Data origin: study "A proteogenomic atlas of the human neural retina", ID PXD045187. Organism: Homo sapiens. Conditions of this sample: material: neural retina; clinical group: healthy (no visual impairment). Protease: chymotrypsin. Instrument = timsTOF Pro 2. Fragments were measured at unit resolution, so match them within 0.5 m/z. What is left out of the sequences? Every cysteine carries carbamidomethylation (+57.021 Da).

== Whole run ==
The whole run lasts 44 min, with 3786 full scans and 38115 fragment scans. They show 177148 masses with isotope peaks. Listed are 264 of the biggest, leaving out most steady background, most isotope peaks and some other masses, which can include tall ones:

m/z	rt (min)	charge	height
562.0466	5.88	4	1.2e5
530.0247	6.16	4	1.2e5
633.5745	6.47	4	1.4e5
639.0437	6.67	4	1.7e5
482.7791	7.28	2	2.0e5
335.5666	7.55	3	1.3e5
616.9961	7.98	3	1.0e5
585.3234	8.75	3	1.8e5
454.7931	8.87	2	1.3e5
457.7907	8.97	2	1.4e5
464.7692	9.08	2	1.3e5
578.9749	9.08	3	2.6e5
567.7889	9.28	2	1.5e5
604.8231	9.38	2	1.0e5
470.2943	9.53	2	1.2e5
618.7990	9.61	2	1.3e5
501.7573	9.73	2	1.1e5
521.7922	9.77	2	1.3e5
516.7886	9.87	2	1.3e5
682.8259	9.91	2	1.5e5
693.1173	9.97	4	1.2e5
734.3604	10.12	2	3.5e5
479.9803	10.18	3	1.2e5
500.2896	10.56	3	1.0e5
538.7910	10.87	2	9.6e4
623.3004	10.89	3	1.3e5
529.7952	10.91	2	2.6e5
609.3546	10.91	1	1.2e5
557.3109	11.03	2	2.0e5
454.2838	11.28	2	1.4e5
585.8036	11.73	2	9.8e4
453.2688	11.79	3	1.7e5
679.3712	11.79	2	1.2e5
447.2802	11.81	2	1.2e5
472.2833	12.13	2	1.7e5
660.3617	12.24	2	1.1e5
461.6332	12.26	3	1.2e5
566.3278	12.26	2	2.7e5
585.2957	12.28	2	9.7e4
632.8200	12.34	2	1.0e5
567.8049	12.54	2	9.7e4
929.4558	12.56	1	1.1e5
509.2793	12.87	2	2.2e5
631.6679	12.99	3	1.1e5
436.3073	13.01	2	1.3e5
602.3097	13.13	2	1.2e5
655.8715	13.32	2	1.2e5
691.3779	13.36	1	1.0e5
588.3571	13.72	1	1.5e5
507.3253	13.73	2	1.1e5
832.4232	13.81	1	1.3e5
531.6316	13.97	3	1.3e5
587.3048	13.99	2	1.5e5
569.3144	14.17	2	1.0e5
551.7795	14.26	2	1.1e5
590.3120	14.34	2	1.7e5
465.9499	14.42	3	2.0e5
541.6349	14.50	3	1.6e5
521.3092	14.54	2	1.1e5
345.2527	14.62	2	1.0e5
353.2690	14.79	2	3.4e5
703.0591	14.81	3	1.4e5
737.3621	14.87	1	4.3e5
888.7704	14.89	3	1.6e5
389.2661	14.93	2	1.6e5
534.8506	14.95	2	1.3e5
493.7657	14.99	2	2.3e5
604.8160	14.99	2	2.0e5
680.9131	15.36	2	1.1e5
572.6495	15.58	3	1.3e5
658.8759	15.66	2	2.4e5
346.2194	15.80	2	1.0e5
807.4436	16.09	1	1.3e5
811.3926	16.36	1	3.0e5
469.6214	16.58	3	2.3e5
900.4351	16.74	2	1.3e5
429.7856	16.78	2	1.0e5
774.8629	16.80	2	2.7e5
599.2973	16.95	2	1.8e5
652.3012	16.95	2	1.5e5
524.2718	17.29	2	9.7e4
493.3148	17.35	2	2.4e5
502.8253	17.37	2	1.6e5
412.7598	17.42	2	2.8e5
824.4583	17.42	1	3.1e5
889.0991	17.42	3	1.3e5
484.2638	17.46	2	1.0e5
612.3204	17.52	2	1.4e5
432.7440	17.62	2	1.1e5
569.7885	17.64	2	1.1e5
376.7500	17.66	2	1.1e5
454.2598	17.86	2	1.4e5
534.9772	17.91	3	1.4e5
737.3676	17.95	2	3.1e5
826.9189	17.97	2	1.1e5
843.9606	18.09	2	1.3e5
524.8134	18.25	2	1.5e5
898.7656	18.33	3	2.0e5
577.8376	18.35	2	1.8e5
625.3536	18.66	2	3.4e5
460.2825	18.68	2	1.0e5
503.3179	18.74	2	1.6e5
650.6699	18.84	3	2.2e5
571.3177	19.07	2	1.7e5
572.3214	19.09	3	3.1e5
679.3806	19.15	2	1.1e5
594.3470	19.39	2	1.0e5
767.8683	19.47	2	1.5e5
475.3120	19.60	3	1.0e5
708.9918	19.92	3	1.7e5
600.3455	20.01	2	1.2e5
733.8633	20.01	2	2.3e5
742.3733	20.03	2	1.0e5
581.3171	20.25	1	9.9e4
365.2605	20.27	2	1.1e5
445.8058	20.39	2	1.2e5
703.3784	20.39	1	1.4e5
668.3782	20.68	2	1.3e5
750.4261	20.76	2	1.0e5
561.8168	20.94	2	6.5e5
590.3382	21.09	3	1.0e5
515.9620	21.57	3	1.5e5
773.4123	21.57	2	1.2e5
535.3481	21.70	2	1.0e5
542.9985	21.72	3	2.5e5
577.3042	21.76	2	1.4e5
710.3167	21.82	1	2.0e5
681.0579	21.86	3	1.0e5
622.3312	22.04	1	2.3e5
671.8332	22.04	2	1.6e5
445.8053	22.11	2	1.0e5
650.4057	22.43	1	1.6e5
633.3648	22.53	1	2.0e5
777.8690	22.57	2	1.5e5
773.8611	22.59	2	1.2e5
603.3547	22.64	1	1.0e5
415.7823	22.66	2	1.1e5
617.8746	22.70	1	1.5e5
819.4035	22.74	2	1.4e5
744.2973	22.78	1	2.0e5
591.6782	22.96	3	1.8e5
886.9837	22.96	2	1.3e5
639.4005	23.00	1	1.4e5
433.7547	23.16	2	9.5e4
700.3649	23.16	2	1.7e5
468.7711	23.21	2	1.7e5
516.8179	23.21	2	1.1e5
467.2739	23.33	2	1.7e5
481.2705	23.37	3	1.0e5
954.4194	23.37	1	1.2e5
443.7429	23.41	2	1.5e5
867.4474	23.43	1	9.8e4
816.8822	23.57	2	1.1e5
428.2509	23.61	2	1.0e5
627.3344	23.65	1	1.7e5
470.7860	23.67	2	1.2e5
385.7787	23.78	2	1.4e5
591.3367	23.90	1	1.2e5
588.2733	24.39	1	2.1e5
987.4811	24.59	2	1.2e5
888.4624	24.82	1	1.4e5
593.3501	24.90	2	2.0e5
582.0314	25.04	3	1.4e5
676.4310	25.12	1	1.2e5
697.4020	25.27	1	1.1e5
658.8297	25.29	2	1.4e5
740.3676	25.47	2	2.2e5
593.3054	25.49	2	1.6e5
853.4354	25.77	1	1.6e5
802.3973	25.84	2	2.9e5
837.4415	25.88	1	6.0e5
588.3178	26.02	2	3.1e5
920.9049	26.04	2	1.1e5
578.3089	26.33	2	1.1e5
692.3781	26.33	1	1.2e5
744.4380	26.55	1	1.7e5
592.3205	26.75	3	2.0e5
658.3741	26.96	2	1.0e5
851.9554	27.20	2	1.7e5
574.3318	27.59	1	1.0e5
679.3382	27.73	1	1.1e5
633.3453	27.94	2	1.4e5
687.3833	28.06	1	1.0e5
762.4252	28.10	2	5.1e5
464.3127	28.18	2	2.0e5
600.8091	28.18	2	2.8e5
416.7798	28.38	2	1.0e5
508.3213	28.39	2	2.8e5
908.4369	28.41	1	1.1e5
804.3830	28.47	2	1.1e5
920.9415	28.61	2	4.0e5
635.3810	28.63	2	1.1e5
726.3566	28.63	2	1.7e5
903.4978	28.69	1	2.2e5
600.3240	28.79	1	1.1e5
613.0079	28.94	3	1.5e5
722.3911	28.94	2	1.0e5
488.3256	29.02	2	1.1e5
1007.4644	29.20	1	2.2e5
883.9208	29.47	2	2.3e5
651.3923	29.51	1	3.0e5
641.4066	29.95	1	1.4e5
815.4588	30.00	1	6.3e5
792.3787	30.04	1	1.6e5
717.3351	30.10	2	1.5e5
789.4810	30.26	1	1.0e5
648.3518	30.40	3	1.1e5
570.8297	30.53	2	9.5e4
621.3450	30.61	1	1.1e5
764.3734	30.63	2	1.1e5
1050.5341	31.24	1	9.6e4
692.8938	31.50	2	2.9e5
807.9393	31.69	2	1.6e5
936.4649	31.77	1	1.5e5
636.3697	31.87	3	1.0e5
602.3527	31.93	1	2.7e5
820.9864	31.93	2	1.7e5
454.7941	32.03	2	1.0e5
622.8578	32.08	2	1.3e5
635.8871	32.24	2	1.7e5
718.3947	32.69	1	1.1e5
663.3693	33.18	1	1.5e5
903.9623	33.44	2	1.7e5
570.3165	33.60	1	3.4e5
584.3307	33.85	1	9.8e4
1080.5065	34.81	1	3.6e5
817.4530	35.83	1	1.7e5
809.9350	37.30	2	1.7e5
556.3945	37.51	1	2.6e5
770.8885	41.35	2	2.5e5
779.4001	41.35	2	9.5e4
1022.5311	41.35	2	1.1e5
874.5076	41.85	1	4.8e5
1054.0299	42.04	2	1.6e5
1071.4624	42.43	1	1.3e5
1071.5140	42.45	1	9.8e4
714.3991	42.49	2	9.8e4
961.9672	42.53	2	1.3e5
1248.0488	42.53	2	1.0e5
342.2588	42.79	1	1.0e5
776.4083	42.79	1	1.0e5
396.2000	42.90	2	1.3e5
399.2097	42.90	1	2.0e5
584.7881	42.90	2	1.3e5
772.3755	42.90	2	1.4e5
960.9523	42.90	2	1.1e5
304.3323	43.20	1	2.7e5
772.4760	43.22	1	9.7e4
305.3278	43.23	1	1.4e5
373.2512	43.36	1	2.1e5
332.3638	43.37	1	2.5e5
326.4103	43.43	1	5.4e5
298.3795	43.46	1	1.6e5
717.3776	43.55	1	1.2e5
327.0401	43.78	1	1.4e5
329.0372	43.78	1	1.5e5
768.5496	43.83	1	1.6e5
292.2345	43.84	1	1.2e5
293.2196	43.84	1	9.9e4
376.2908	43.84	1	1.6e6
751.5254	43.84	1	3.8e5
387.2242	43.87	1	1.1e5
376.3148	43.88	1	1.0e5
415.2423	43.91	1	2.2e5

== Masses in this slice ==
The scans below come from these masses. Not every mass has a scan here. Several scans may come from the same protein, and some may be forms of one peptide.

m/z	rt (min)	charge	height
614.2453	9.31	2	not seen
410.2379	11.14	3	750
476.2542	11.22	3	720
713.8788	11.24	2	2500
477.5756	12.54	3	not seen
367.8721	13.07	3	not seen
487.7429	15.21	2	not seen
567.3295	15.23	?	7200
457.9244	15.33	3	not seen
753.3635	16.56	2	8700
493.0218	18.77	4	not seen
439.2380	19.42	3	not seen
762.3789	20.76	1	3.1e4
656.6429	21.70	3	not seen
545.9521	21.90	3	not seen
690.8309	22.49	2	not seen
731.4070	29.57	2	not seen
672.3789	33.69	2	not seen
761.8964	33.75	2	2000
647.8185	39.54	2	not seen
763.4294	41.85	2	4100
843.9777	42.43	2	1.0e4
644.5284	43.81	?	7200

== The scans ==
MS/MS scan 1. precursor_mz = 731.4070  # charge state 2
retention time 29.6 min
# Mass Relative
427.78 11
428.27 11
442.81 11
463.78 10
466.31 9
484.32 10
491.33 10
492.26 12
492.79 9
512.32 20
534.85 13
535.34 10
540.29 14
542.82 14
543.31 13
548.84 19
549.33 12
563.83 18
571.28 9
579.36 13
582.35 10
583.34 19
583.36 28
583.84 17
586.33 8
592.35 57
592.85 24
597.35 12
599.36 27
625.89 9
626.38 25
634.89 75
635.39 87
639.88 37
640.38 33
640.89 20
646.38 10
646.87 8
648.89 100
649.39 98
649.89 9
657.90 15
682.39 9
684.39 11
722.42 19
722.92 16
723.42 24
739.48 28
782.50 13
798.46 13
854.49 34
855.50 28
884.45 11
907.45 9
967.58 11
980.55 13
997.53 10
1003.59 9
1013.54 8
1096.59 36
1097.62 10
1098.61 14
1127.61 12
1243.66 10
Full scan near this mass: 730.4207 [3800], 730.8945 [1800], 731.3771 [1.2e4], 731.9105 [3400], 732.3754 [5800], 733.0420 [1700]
Candidate sequences:
1. VAQGRVKDLESLF, 98%
From: Lamin-B2 (LMNB2, Q03252)
Annotation:
m/z 484.32: a5+
m/z 512.32: b5+
m/z 582.35: y10++
m/z 592.35: b11++
m/z 646.38: y11++
m/z 648.89: b12++
m/z 723.42: y6+
m/z 739.48: b7+
m/z 854.49: b8+
m/z 967.58: b9+
m/z 1096.59: b10+
m/z 1097.62: b10+ M+1

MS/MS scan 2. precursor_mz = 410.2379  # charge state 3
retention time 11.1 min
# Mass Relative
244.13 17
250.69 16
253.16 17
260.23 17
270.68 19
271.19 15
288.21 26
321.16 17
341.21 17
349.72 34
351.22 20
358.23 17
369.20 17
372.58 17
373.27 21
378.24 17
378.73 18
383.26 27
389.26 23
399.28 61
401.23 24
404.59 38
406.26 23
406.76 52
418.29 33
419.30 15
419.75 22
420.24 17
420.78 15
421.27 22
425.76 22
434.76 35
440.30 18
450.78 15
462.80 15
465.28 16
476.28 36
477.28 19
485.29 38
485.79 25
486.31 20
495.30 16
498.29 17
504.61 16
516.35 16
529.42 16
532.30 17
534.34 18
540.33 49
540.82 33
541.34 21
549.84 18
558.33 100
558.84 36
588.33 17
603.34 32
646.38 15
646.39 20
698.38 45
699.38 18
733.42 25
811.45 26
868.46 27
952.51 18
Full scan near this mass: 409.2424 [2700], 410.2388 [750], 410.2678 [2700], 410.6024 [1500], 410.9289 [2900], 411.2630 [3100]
Candidate sequences:
1. RNKPSDLGTKL, 99%
From: Stress-induced-phosphoprotein 1 (STIP1, P31948)
Annotation:
m/z 253.16: b2-H2O+
m/z 260.23: y2+
m/z 271.19: b2+
m/z 349.72: b6++
m/z 399.28: b3+
m/z 401.23: y4-NH3+
m/z 404.59: precursor-H2O+++
m/z 406.26: b7++
m/z 418.29: y4+
m/z 434.76: b8++
m/z 476.28: b9-H2O++
m/z 485.29: b9++
m/z 540.33: b10-H2O++
m/z 646.39: y6+
m/z 698.38: b6+
m/z 699.38: b6+ M+1
m/z 733.42: y7+
m/z 811.45: b7+
m/z 868.46: b8+

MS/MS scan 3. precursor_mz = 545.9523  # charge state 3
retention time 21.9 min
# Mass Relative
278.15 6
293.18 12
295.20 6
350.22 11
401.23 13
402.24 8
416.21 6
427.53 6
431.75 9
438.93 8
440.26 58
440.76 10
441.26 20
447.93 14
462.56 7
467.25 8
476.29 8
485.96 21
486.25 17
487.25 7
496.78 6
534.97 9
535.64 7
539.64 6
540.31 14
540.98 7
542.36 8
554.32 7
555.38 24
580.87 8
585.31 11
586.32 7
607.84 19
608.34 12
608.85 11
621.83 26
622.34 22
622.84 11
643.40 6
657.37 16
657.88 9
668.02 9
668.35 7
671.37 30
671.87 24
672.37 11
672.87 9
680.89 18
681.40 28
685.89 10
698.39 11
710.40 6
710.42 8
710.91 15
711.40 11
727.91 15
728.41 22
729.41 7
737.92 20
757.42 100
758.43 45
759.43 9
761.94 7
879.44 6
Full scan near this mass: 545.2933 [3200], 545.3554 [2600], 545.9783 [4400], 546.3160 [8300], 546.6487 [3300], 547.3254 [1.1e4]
Candidate sequences:
1. SEAIKLDPHNHVLY, 99%
From: Stress-induced-phosphoprotein 1 (STIP1, P31948)
Annotation:
m/z 295.20: y2+
m/z 401.23: b4+
m/z 440.26: y7++
m/z 554.32: y9++
m/z 621.83: b11++
m/z 671.37: b12++
m/z 710.42: y12++
m/z 727.91: b13++
m/z 757.42: b7+
m/z 758.43: b7+ M+1
m/z 879.44: y7+

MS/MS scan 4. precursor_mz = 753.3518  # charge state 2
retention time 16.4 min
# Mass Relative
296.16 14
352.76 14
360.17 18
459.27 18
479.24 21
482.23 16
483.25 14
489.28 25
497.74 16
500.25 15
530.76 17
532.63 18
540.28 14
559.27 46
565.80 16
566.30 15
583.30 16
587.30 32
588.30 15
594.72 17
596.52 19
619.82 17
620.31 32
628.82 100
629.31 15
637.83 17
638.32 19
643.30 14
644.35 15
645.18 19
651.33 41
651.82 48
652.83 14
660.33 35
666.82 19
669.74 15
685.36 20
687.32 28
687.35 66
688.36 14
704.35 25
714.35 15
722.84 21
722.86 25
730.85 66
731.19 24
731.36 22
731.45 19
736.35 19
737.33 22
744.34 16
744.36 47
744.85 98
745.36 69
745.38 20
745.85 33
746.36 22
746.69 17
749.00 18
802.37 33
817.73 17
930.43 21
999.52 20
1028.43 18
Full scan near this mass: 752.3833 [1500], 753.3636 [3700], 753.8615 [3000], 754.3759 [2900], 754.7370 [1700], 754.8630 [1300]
Candidate sequences:
1. KNNSDKDQSLGNW, 99%
From: Lamin-B2 (LMNB2, Q03252)
Annotation:
m/z 489.28: y4+
m/z 559.27: b5+
m/z 651.33: b12++
m/z 687.35: b6+
m/z 688.36: b6+ M+1
m/z 704.35: y6+
m/z 744.36: precursor-H2O++
m/z 802.37: b7+
m/z 930.43: b8+
m/z 999.52: b9-H2O+

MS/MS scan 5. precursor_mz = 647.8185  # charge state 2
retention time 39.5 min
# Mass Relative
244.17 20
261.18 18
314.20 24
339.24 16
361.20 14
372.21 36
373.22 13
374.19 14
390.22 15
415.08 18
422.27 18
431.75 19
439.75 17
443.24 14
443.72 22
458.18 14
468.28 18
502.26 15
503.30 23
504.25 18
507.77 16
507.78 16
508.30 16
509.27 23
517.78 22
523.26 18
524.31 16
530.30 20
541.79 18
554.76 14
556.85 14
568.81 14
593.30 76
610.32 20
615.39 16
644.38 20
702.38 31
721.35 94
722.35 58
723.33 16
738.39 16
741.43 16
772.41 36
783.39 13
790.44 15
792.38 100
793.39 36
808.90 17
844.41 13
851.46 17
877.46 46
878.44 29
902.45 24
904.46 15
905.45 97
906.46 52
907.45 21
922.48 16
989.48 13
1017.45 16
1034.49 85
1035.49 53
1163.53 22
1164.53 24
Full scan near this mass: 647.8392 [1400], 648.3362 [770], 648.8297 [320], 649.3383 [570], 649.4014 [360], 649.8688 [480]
Candidate sequences:
1. DFKMAQALEEL, 99%
From: Lamin-B2 (LMNB2, Q03252)
Annotation:
m/z 261.18: y2+
m/z 372.21: y3-H2O+
m/z 374.19: b3-NH3+
m/z 390.22: y3+
m/z 503.30: y4+
m/z 593.30: b5+
m/z 702.38: y6+
m/z 721.35: b6+
m/z 792.38: b7+
m/z 793.39: b7+ M+1
m/z 904.46: y8+
m/z 905.45: b8+
m/z 906.46: b8+ M+1
m/z 1017.45: b9-NH3+
m/z 1034.49: b9+
m/z 1035.49: b9+ M+1
m/z 1163.53: b10+

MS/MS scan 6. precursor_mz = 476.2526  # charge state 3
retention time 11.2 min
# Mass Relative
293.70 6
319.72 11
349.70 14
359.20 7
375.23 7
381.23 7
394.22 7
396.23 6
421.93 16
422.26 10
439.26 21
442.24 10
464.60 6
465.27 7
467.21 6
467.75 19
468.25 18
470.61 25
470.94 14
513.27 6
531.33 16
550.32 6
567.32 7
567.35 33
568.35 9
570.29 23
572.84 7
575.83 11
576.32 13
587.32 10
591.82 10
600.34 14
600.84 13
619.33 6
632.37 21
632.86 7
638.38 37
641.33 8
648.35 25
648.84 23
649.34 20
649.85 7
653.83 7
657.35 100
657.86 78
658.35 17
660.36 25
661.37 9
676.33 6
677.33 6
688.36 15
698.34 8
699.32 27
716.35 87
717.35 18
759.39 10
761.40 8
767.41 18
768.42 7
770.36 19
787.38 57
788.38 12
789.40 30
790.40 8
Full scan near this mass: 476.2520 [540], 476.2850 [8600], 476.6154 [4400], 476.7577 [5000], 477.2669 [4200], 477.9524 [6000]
Candidate sequences:
1. LNRFEEAKRTY, 99%
From: Stress-induced-phosphoprotein 1 (STIP1, P31948)
Annotation:
m/z 319.72: y5++
m/z 439.26: y3+
m/z 470.61: precursor-H2O+++
m/z 531.33: b4+
m/z 550.32: y4-NH3+
m/z 567.35: y4+
m/z 568.35: y4+ M+1
m/z 572.84: b9++
m/z 600.34: y9++
m/z 638.38: y5+
m/z 657.35: y10++
m/z 660.36: b5+
m/z 661.37: b5+ M+1
m/z 767.41: y6+
m/z 768.42: y6+ M+1
m/z 789.40: b6+
m/z 790.40: b6+ M+1

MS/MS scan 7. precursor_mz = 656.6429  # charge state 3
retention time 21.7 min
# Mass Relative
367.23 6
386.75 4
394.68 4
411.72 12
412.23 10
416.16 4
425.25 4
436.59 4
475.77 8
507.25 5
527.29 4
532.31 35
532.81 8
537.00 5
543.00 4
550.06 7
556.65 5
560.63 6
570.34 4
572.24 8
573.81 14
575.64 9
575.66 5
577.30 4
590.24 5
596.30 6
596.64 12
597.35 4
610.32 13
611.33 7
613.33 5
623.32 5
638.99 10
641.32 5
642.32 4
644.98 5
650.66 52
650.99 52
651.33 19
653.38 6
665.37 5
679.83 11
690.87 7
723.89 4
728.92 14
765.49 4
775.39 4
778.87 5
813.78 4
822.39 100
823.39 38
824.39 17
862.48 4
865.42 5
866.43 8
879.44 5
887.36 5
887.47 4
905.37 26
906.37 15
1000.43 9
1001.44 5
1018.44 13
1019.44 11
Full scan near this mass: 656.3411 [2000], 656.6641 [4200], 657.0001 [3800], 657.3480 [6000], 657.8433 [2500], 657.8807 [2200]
Candidate sequences:
1. EDGCKTVDLKPDWGKGY, 99%
From: Stress-induced-phosphoprotein 1 (STIP1, P31948)
Annotation:
m/z 367.23: y3+
m/z 411.72: y7++
m/z 475.77: y8++
m/z 532.31: y9++
m/z 572.24: b5-H2O+
m/z 573.81: b10++
m/z 575.64: y15+++
m/z 590.24: b5+
m/z 596.64: b16+++
m/z 610.32: y5+
m/z 611.33: y5+ M+1
m/z 650.99: precursor-H2O+++
m/z 679.83: b12++
m/z 822.39: y7+
m/z 823.39: y7+ M+1
m/z 862.48: y15++
m/z 865.42: b15++
m/z 905.37: b8+
m/z 906.37: b8+ M+1
m/z 1000.43: b9-H2O+
m/z 1001.44: b9-H2O+ M+1
m/z 1018.44: b9+

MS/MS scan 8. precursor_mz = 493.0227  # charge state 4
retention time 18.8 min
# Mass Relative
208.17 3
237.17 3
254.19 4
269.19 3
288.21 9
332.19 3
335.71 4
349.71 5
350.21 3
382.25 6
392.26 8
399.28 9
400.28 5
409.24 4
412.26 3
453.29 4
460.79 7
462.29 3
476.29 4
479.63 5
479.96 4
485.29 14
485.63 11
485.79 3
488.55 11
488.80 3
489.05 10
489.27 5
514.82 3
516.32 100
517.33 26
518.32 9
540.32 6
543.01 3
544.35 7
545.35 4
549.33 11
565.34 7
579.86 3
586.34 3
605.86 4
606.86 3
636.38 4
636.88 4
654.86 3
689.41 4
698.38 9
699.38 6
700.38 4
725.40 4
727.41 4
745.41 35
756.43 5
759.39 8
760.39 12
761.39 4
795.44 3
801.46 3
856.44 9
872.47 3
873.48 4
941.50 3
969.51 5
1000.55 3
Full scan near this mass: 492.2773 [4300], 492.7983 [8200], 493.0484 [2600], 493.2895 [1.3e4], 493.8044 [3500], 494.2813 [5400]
Against scan 2, the neutral mass is about 740.37 Da heavier. The peaks in common include scan 2's b3+, b6+ and b9++. Shifted by that mass: that scan's y2+ to 1000.55 (y8+ here).
Candidate sequences:
1. RNKPSDLGTKLQDPRIM, 99%
From: Stress-induced-phosphoprotein 1 (STIP1, P31948)
Annotation:
m/z 382.25: b3-NH3+
m/z 399.28: b3+
m/z 485.29: b9++
m/z 488.55: precursor-H2O++++
m/z 516.32: y4+
m/z 517.33: y4+ M+1
m/z 549.33: b10++
m/z 565.34: b5-H2O+
m/z 579.86: y10++
m/z 636.38: y11++
m/z 698.38: b6+
m/z 759.39: y6+
m/z 872.47: y7+
m/z 969.51: b9+
m/z 1000.55: y8+

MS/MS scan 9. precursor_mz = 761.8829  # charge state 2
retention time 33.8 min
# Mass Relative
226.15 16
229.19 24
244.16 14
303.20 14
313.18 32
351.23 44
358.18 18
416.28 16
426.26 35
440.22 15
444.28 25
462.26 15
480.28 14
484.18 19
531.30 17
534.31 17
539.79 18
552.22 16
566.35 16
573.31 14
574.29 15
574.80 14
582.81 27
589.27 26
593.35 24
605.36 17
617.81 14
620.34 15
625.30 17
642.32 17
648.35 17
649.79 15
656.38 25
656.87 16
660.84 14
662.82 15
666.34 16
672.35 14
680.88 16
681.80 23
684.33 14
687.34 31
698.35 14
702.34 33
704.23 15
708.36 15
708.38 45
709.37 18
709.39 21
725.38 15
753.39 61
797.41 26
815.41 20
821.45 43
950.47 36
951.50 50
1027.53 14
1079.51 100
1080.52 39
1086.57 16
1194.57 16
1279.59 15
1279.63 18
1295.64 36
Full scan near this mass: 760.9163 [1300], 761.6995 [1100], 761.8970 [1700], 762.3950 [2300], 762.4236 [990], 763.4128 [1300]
Candidate sequences:
1. GSVSIEEIDLEGKF, 99%
From: Lamin-B2 (LMNB2, Q03252)
Annotation:
m/z 226.15: b3-H2O+
m/z 244.16: b3+
m/z 303.20: a4+
m/z 313.18: b4-H2O+
m/z 351.23: y3+
m/z 416.28: a5+
m/z 426.26: b5-H2O+
m/z 444.28: b5+
m/z 462.26: y4-H2O+
m/z 480.28: y4+
m/z 573.31: b6+
m/z 593.35: y5+
m/z 684.33: b7-H2O+
m/z 702.34: b7+
m/z 708.38: y6+
m/z 709.37: y6+ M+1
m/z 797.41: b8-H2O+
m/z 815.41: b8+
m/z 821.45: y7+
m/z 950.47: y8+
m/z 1079.51: y9+
m/z 1080.52: y9+ M+1
m/z 1279.63: y11+

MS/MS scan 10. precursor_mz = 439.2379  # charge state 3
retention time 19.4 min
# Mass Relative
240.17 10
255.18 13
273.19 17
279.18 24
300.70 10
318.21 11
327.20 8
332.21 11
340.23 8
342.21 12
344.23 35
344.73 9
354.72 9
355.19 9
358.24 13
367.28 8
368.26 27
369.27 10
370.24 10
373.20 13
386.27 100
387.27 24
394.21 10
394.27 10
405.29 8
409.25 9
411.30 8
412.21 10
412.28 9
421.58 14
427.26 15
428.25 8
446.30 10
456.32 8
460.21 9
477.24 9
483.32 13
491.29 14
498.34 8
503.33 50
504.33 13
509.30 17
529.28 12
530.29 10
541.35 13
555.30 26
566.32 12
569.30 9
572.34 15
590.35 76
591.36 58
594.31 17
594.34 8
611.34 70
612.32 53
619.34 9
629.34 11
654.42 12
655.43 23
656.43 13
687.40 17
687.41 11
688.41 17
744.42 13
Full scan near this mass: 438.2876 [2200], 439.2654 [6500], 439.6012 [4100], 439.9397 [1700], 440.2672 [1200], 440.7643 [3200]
Candidate sequences:
1. QKTVDGPSGKLW, 90%
From: Glyceraldehyde-3-phosphate dehydrogenase (GAPDH, P04406)
Annotation:
m/z 318.21: y2+
m/z 344.23: y6++
m/z 358.24: b3+
m/z 446.30: y3+
m/z 503.33: y4+
m/z 504.33: y4+ M+1
m/z 572.34: b5+
m/z 590.35: y5+
m/z 594.31: y11++
m/z 629.34: b6+
m/z 687.40: y6+
m/z 744.42: y7+

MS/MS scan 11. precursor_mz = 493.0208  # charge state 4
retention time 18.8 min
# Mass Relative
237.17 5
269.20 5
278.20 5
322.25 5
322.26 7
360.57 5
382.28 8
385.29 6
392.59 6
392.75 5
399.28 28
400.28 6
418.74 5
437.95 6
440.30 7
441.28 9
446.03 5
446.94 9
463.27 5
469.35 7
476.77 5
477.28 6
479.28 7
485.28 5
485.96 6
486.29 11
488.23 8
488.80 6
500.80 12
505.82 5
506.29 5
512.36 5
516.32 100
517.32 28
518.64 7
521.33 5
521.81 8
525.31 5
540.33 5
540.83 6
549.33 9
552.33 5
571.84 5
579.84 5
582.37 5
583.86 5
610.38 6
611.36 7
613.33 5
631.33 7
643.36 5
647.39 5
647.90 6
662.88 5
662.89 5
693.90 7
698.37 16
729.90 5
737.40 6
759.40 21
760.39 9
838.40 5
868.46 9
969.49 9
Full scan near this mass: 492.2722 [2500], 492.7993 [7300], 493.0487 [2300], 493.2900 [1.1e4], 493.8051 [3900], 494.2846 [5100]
Same precursor as scan 8 and at about the same time. Shared peaks include that scan's b3+, b6+, b9+, b10++, y4+, y6+ and y10++.
Candidate sequences:
1. RNKPSDLGTKLQDPRIM, 99%
From: Stress-induced-phosphoprotein 1 (STIP1, P31948)
Annotation:
m/z 382.28: b3-NH3+
m/z 399.28: b3+
m/z 400.28: b3+ M+1
m/z 446.94: b12+++
m/z 500.80: y8++
m/z 516.32: y4+
m/z 517.32: y4+ M+1
m/z 549.33: b10++
m/z 579.84: y10++
m/z 613.33: y5-H2O+
m/z 631.33: y5+
m/z 693.90: y12++
m/z 698.37: b6+
m/z 737.40: y13++
m/z 759.40: y6+
m/z 760.39: y6+ M+1
m/z 868.46: b8+
m/z 969.49: b9+

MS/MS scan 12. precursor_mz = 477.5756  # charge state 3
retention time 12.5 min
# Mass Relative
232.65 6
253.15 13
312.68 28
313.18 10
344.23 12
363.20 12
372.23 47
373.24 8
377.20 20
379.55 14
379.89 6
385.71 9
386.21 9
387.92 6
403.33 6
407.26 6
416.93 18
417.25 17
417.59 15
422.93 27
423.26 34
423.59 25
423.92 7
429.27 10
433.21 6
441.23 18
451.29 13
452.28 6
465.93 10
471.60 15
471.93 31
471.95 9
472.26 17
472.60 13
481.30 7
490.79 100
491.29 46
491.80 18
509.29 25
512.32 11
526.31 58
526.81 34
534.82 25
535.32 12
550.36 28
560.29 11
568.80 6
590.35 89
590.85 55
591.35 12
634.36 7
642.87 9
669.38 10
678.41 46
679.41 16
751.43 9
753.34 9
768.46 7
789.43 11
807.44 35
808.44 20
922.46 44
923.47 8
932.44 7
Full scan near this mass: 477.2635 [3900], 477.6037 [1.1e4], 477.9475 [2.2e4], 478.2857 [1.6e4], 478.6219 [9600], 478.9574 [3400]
Candidate sequences:
1. RSQHDEQVRLY, 99%
From: Lamin-B2 (LMNB2, Q03252)
Annotation:
m/z 312.68: b5++
m/z 344.23: a3+
m/z 372.23: b3+
m/z 373.24: b3+ M+1
m/z 377.20: b6++
m/z 441.23: b7++
m/z 451.29: y3+
m/z 471.93: precursor-H2O+++
m/z 481.30: a4+
m/z 490.79: b8++
m/z 509.29: b4+
m/z 550.36: y4+
m/z 568.80: b9++
m/z 678.41: y5+
m/z 679.41: y5+ M+1
m/z 753.34: b6+
m/z 807.44: y6+
m/z 808.44: y6+ M+1
m/z 922.46: y7+
m/z 923.47: y7+ M+1

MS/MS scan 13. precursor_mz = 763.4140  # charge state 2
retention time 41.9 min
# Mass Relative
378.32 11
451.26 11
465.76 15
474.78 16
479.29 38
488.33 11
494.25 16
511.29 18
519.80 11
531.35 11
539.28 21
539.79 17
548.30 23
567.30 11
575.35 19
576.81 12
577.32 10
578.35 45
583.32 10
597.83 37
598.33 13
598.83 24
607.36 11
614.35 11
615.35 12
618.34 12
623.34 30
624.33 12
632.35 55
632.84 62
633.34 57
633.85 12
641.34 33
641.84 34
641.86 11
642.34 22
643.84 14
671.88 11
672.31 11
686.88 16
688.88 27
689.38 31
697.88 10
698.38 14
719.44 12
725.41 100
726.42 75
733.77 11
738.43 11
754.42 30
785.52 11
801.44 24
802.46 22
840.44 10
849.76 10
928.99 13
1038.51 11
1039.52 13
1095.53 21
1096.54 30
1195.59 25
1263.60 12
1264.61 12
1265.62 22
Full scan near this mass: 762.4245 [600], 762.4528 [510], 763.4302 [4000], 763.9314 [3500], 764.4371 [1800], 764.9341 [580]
Candidate sequences:
1. ILDHVFPDTGVSLL, 99%
From: Dihydropyrimidinase-related protein 4 (DPYSL4, O14531)
Annotation:
m/z 451.26: a4+
m/z 479.29: b4+
m/z 488.33: y5+
m/z 578.35: b5+
m/z 597.83: b11++
m/z 641.34: b12++ or y12-H2O++
m/z 725.41: b6+
m/z 754.42: precursor-H2O++
m/z 801.44: y8+
m/z 1038.51: b9+
m/z 1095.53: b10+
m/z 1263.60: b12-H2O+

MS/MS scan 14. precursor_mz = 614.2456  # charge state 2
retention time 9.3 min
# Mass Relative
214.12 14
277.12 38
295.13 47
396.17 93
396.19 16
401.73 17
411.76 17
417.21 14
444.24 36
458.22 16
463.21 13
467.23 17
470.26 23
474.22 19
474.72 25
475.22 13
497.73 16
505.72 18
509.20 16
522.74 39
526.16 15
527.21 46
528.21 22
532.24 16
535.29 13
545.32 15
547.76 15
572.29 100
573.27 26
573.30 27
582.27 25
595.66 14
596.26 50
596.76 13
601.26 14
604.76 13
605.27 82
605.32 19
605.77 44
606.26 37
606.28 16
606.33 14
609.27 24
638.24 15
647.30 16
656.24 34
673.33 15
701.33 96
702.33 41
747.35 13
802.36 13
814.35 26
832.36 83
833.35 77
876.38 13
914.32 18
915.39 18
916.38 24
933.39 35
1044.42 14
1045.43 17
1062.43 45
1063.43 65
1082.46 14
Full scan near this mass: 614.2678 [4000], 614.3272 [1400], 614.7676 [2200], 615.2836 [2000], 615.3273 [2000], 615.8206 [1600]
Candidate sequences:
1. DAKEQEMTEM(+15.99), 99%
From: Lamin-B2 (LMNB2, Q03252)
Annotation:
m/z 295.13: y2+
m/z 396.17: y3+
m/z 444.24: b4+
m/z 509.20: y4-H2O+
m/z 527.21: y4+
m/z 572.29: b5+
m/z 573.27: b5+ M+1
m/z 605.27: precursor-H2O++
m/z 638.24: y5-H2O+
m/z 656.24: y5+
m/z 673.33: a6+
m/z 701.33: b6+
m/z 702.33: b6+ M+1
m/z 814.35: b7-H2O+
m/z 832.36: b7+
m/z 916.38: b8-NH3+
m/z 933.39: b8+
m/z 1044.42: b9-H2O+
m/z 1045.43: b9-NH3+
m/z 1062.43: b9+

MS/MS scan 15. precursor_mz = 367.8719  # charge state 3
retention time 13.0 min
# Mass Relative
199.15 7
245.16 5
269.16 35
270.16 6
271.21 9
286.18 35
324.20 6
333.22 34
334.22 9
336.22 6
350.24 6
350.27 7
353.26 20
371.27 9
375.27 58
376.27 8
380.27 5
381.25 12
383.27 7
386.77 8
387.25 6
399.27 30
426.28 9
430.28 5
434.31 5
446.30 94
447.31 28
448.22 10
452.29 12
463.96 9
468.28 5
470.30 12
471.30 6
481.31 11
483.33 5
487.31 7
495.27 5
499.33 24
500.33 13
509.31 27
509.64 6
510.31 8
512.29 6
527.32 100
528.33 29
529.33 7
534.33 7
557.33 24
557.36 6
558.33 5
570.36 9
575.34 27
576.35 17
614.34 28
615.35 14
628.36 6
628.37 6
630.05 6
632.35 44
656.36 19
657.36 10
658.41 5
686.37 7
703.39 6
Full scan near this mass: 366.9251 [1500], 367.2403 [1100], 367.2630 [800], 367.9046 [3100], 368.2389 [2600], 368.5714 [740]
Candidate sequences:
1. ERIAGEASRL, 99%
From: Histone H2B type 1-D (H2BC5, P58876) (or a close relative)
Annotation:
m/z 269.16: b2-NH3+
m/z 271.21: y2-NH3+
m/z 286.18: b2+
m/z 371.27: a3+
m/z 375.27: y3+
m/z 376.27: y3+ M+1
m/z 381.25: b3-H2O+
m/z 399.27: b3+
m/z 446.30: y4+
m/z 447.31: y4+ M+1
m/z 452.29: b4-H2O+
m/z 470.30: b4+
m/z 509.31: b5-H2O+
m/z 527.32: b5+
m/z 528.33: b5+ M+1
m/z 557.33: y5-H2O+
m/z 575.34: y5+
m/z 614.34: y6-H2O+
m/z 615.35: y6-H2O+ M+1
m/z 632.35: y6+
m/z 656.36: b6+
m/z 657.36: b6+ M+1
m/z 703.39: y7+

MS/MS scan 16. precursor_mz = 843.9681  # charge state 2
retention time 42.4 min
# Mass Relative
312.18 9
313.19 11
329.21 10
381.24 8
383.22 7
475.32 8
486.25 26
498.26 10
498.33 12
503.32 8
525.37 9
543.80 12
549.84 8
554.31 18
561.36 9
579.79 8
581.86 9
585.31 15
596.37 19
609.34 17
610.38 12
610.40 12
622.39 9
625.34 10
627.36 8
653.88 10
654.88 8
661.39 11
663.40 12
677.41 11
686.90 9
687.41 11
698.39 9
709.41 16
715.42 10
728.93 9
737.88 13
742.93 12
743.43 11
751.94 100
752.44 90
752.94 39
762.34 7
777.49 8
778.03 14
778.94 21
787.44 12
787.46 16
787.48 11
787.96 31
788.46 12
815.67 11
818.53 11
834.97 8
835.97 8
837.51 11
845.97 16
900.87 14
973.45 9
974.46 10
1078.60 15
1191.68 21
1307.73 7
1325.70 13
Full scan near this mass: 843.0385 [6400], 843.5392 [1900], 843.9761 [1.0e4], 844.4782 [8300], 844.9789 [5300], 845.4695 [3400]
Candidate sequences:
1. (+42.01)-AAPVDLELKKAFTEL, 99%
From: Prefoldin subunit 1 (PFDN1, O60925)
Annotation:
m/z 381.24: b4+
m/z 475.32: y8++
m/z 596.37: y10++
m/z 609.34: b6+
m/z 653.88: y11++
m/z 751.94: y13++
m/z 787.46: y14++
m/z 834.97: precursor-H2O++
m/z 1078.60: y9+
m/z 1191.68: y10+
m/z 1307.73: b12-H2O+
m/z 1325.70: b12+

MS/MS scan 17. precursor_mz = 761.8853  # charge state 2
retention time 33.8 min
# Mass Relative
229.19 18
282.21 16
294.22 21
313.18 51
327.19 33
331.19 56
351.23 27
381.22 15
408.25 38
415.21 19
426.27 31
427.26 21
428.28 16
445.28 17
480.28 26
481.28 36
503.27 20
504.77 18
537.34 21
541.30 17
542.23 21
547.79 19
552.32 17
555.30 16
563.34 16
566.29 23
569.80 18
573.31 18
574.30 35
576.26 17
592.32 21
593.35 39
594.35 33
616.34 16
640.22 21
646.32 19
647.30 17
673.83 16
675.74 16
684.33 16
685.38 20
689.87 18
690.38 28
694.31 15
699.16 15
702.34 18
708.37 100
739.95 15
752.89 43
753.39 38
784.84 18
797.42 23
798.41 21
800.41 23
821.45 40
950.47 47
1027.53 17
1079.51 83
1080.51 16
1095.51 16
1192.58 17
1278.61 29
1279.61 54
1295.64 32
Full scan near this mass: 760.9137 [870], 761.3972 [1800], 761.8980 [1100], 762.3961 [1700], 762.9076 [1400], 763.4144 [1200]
The same precursor as scan 9 and at about the same time. The peaks in common include that scan's y3+, y4+, y5+, y6+, y7+, y8+, y9+ and y11+.
Candidate sequences:
1. GSVSIEEIDLEGKF, 99%
From: Lamin-B2 (LMNB2, Q03252)
Annotation:
m/z 294.22: y2+
m/z 313.18: b4-H2O+
m/z 331.19: b4+
m/z 351.23: y3+
m/z 426.27: b5-H2O+
m/z 480.28: y4+
m/z 555.30: b6-H2O+
m/z 573.31: b6+
m/z 593.35: y5+
m/z 684.33: b7-H2O+
m/z 689.87: y12++
m/z 702.34: b7+
m/z 708.37: y6+
m/z 752.89: precursor-H2O++
m/z 797.42: b8-H2O+
m/z 821.45: y7+
m/z 950.47: y8+
m/z 1079.51: y9+
m/z 1080.51: y9+ M+1
m/z 1192.58: y10+
m/z 1279.61: y11+

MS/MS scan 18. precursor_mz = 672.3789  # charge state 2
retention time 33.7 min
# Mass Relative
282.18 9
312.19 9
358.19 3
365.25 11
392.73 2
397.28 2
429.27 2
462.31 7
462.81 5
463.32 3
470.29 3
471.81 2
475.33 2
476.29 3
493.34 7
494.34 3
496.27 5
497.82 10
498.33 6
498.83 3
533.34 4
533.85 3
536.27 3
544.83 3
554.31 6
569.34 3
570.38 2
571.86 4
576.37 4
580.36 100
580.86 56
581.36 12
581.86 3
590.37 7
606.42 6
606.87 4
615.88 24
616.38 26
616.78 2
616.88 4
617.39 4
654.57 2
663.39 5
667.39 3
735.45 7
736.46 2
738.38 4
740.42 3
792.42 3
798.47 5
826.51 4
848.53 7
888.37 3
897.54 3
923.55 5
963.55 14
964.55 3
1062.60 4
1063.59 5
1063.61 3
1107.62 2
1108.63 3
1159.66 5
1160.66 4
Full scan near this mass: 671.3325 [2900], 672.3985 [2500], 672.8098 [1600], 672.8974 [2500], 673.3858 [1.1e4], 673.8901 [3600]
Compared with scan 16, the neutral mass is about 343.18 Da lighter. Moved by the same mass, divided by the ion's charge: that scan's y9+ to 735.45 (y6+ here), y10+ to 848.53 (y7+ here), y13++ to 580.36 (y10++ here), y14++ to 615.88 (y11++ here).
Candidate sequences:
1. (+42.01)-AAPVDLELKKAF, 99%
From: Prefoldin subunit 1 (PFDN1, O60925)
Annotation:
m/z 282.18: b3+
m/z 365.25: y3+
m/z 475.33: y4-H2O+
m/z 476.29: y4-NH3+
m/z 493.34: y4+
m/z 494.34: y4+ M+1
m/z 496.27: b5+
m/z 580.36: y10++
m/z 606.42: y5+
m/z 615.88: y11++
m/z 735.45: y6+
m/z 736.46: y6+ M+1
m/z 738.38: b7+
m/z 848.53: y7+
m/z 963.55: y8+
m/z 964.55: y8+ M+1
m/z 1062.60: y9+
m/z 1107.62: b10+
m/z 1159.66: y10+

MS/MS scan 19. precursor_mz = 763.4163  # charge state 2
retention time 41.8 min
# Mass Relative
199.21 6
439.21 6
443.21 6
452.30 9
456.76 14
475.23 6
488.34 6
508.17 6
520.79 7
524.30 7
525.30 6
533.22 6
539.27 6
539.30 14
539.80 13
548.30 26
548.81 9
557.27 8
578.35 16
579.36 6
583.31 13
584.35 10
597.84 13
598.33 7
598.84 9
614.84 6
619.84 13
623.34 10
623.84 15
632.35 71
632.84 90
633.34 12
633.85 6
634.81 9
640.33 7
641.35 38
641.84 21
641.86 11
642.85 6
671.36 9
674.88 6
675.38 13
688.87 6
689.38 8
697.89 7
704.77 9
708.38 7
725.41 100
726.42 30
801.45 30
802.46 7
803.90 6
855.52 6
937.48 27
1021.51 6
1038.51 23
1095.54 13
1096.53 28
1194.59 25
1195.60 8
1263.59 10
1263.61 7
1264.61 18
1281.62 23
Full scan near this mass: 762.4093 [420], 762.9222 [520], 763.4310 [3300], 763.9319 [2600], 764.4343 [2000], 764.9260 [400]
Same precursor as scan 13 and at about the same time. The peaks in common include scan 13's b5+, b6+, b9+, b10+, b11++, y5+ and y8+.
Candidate sequences:
1. ILDHVFPDTGVSLL, 99%
From: Dihydropyrimidinase-related protein 4 (DPYSL4, O14531)
Annotation:
m/z 199.21: a2+
m/z 488.34: y5+
m/z 548.30: b10++
m/z 578.35: b5+
m/z 579.36: b5+ M+1
m/z 597.84: b11++
m/z 632.35: b12-H2O++
m/z 641.35: b12++ or y12-H2O++
m/z 708.38: b6-NH3+
m/z 725.41: b6+
m/z 726.42: b6+ M+1
m/z 801.45: y8+
m/z 802.46: y8+ M+1
m/z 937.48: b8+
m/z 1021.51: b9-NH3+
m/z 1038.51: b9+
m/z 1095.54: b10+
m/z 1194.59: b11+
m/z 1195.60: b11+ M+1
m/z 1263.59: b12-H2O+
m/z 1281.62: b12+

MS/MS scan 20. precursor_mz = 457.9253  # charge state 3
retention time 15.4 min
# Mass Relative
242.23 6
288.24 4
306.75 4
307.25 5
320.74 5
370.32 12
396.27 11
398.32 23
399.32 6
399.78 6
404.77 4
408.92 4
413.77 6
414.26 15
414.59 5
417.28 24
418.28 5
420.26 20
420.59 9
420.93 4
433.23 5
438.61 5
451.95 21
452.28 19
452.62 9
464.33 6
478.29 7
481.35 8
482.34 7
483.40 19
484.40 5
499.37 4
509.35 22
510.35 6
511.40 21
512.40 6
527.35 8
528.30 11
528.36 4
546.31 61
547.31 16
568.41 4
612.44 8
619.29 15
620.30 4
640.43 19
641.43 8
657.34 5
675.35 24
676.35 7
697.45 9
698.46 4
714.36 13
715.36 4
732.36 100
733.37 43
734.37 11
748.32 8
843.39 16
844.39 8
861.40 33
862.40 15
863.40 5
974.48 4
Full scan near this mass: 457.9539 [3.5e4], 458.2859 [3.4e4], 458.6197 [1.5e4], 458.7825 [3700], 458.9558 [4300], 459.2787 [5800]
Candidate sequences:
1. RKLLEGEEERL, 99%
From: Lamin-B2 (LMNB2, Q03252) (or a close relative)
Annotation:
m/z 288.24: y2+
m/z 320.74: b5++
m/z 370.32: a3+
m/z 398.32: b3+
m/z 413.77: b7++
m/z 417.28: y3+
m/z 418.28: y3+ M+1
m/z 451.95: precursor-H2O+++
m/z 478.29: b8++
m/z 483.40: a4+
m/z 511.40: b4+
m/z 512.40: b4+ M+1
m/z 528.30: y4-H2O+
m/z 546.31: y4+
m/z 547.31: y4+ M+1
m/z 640.43: b5+
m/z 641.43: b5+ M+1
m/z 657.34: y5-H2O+
m/z 675.35: y5+
m/z 676.35: y5+ M+1
m/z 697.45: b6+
m/z 698.46: b6+ M+1
m/z 714.36: y6-H2O+
m/z 732.36: y6+
m/z 733.37: y6+ M+1
m/z 843.39: y7-H2O+
m/z 844.39: y7-H2O+ M+1
m/z 861.40: y7+
m/z 862.40: y7+ M+1
m/z 974.48: y8+

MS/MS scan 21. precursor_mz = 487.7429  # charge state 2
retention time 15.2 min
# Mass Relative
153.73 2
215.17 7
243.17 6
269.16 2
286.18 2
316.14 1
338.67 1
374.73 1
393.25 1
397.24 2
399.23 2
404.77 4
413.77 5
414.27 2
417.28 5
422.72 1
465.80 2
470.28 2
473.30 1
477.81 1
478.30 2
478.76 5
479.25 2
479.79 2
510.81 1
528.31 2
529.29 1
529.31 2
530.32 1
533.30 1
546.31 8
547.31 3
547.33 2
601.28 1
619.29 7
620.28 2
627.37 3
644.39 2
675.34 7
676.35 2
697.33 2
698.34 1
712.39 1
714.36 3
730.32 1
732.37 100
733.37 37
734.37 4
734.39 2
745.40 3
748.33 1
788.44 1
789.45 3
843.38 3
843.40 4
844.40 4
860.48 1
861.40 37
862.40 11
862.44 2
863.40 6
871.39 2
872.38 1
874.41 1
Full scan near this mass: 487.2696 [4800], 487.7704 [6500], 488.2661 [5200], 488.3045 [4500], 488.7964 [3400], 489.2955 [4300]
Relative to scan 20, the neutral mass is about 397.28 Da lighter. Recurring here: that scan's y3+, y4+, y5+, y6+ and y7+. Shifted by that mass: scan 20's b5+ to 243.17 (b2+ here).
Candidate sequences:
1. LEGEEERL, 99%
From: Lamin-B2 (LMNB2, Q03252) (or a close relative)
Annotation:
m/z 215.17: a2+
m/z 243.17: b2+
m/z 417.28: y3+
m/z 478.76: precursor-H2O++
m/z 546.31: y4+
m/z 547.31: y4+ M+1
m/z 675.34: y5+
m/z 676.35: y5+ M+1
m/z 714.36: y6-H2O+
m/z 732.37: y6+
m/z 733.37: y6+ M+1
m/z 844.40: y7-NH3+
m/z 861.40: y7+
m/z 862.40: y7+ M+1

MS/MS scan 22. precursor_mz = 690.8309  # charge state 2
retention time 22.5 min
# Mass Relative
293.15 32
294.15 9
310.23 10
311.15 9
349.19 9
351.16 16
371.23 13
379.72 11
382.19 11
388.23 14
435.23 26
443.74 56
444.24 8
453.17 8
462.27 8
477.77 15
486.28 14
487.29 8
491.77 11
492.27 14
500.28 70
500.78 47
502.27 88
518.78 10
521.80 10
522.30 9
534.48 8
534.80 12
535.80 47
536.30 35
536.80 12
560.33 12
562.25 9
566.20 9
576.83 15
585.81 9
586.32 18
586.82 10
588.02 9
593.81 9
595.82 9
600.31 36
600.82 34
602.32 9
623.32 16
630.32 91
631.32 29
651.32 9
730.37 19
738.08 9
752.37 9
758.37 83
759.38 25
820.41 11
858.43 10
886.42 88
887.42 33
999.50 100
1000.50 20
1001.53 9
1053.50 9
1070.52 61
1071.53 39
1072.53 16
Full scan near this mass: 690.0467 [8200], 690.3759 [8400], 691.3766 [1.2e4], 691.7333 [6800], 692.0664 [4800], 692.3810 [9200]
Candidate sequences:
1. RDVMQQQLAEY, 99%
From: Lamin-B2 (LMNB2, Q03252)
Annotation:
m/z 293.15: y2-H2O+
m/z 311.15: y2+
m/z 371.23: b3+
m/z 382.19: y3+
m/z 443.74: b7++
m/z 500.28: b8++
m/z 502.27: b4+
m/z 535.80: b9++
m/z 600.31: b10++
m/z 602.32: a5+
m/z 623.32: y5+
m/z 630.32: b5+
m/z 631.32: b5+ M+1
m/z 758.37: b6+
m/z 759.38: b6+ M+1
m/z 886.42: b7+
m/z 887.42: b7+ M+1
m/z 999.50: b8+
m/z 1000.50: b8+ M+1
m/z 1053.50: b9-NH3+
m/z 1070.52: b9+
m/z 1071.53: b9+ M+1

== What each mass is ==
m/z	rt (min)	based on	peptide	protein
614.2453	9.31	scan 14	DAKEQEMTEM(+15.99)	LMNB2
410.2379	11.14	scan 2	RNKPSDLGTKL	STIP1
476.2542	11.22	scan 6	LNRFEEAKRTY	STIP1
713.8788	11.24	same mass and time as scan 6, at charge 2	LNRFEEAKRTY	STIP1
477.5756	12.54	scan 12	RSQHDEQVRLY	LMNB2
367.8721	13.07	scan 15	ERIAGEASRL	H2BC5 (or a close relative)
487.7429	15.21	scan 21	LEGEEERL	LMNB2 (or a close relative)
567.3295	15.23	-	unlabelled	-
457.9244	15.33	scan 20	RKLLEGEEERL	LMNB2 (or a close relative)
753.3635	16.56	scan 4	KNNSDKDQSLGNW	LMNB2
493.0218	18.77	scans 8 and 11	RNKPSDLGTKLQDPRIM	STIP1
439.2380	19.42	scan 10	QKTVDGPSGKLW	GAPDH
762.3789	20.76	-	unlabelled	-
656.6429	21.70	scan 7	EDGCKTVDLKPDWGKGY	STIP1
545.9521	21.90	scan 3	SEAIKLDPHNHVLY	STIP1
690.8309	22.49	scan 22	RDVMQQQLAEY	LMNB2
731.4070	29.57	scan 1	VAQGRVKDLESLF	LMNB2
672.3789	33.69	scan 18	(+42.01)-AAPVDLELKKAF	PFDN1
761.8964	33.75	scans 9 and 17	GSVSIEEIDLEGKF	LMNB2
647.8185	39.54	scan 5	DFKMAQALEEL	LMNB2
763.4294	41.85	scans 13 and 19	ILDHVFPDTGVSLL	DPYSL4
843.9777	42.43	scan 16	(+42.01)-AAPVDLELKKAFTEL	PFDN1
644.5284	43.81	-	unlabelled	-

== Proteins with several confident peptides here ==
- Scans 1, 4, 5, 9, 12, 14, 17, 20, 21 and 22: 9 peptides of Lamin-B2 (LMNB2, Q03252). These scans cover residues 144-156, 253-274, 354-374, 392-402, 472-485 and 489-501 of its 620 residues. 2 of the peptides could also come from a close relative.
- Scans 2, 3, 6, 7, 8 and 11: 5 peptides of Stress-induced-phosphoprotein 1 (STIP1, P31948). These scans cover residues 28-41, 59-75, 85-95 and 160-176 of its 543 residues.
- Scans 16 and 18: 2 peptides of Prefoldin subunit 1 (PFDN1, O60925). These scans cover residues 2-16 of its 122 residues.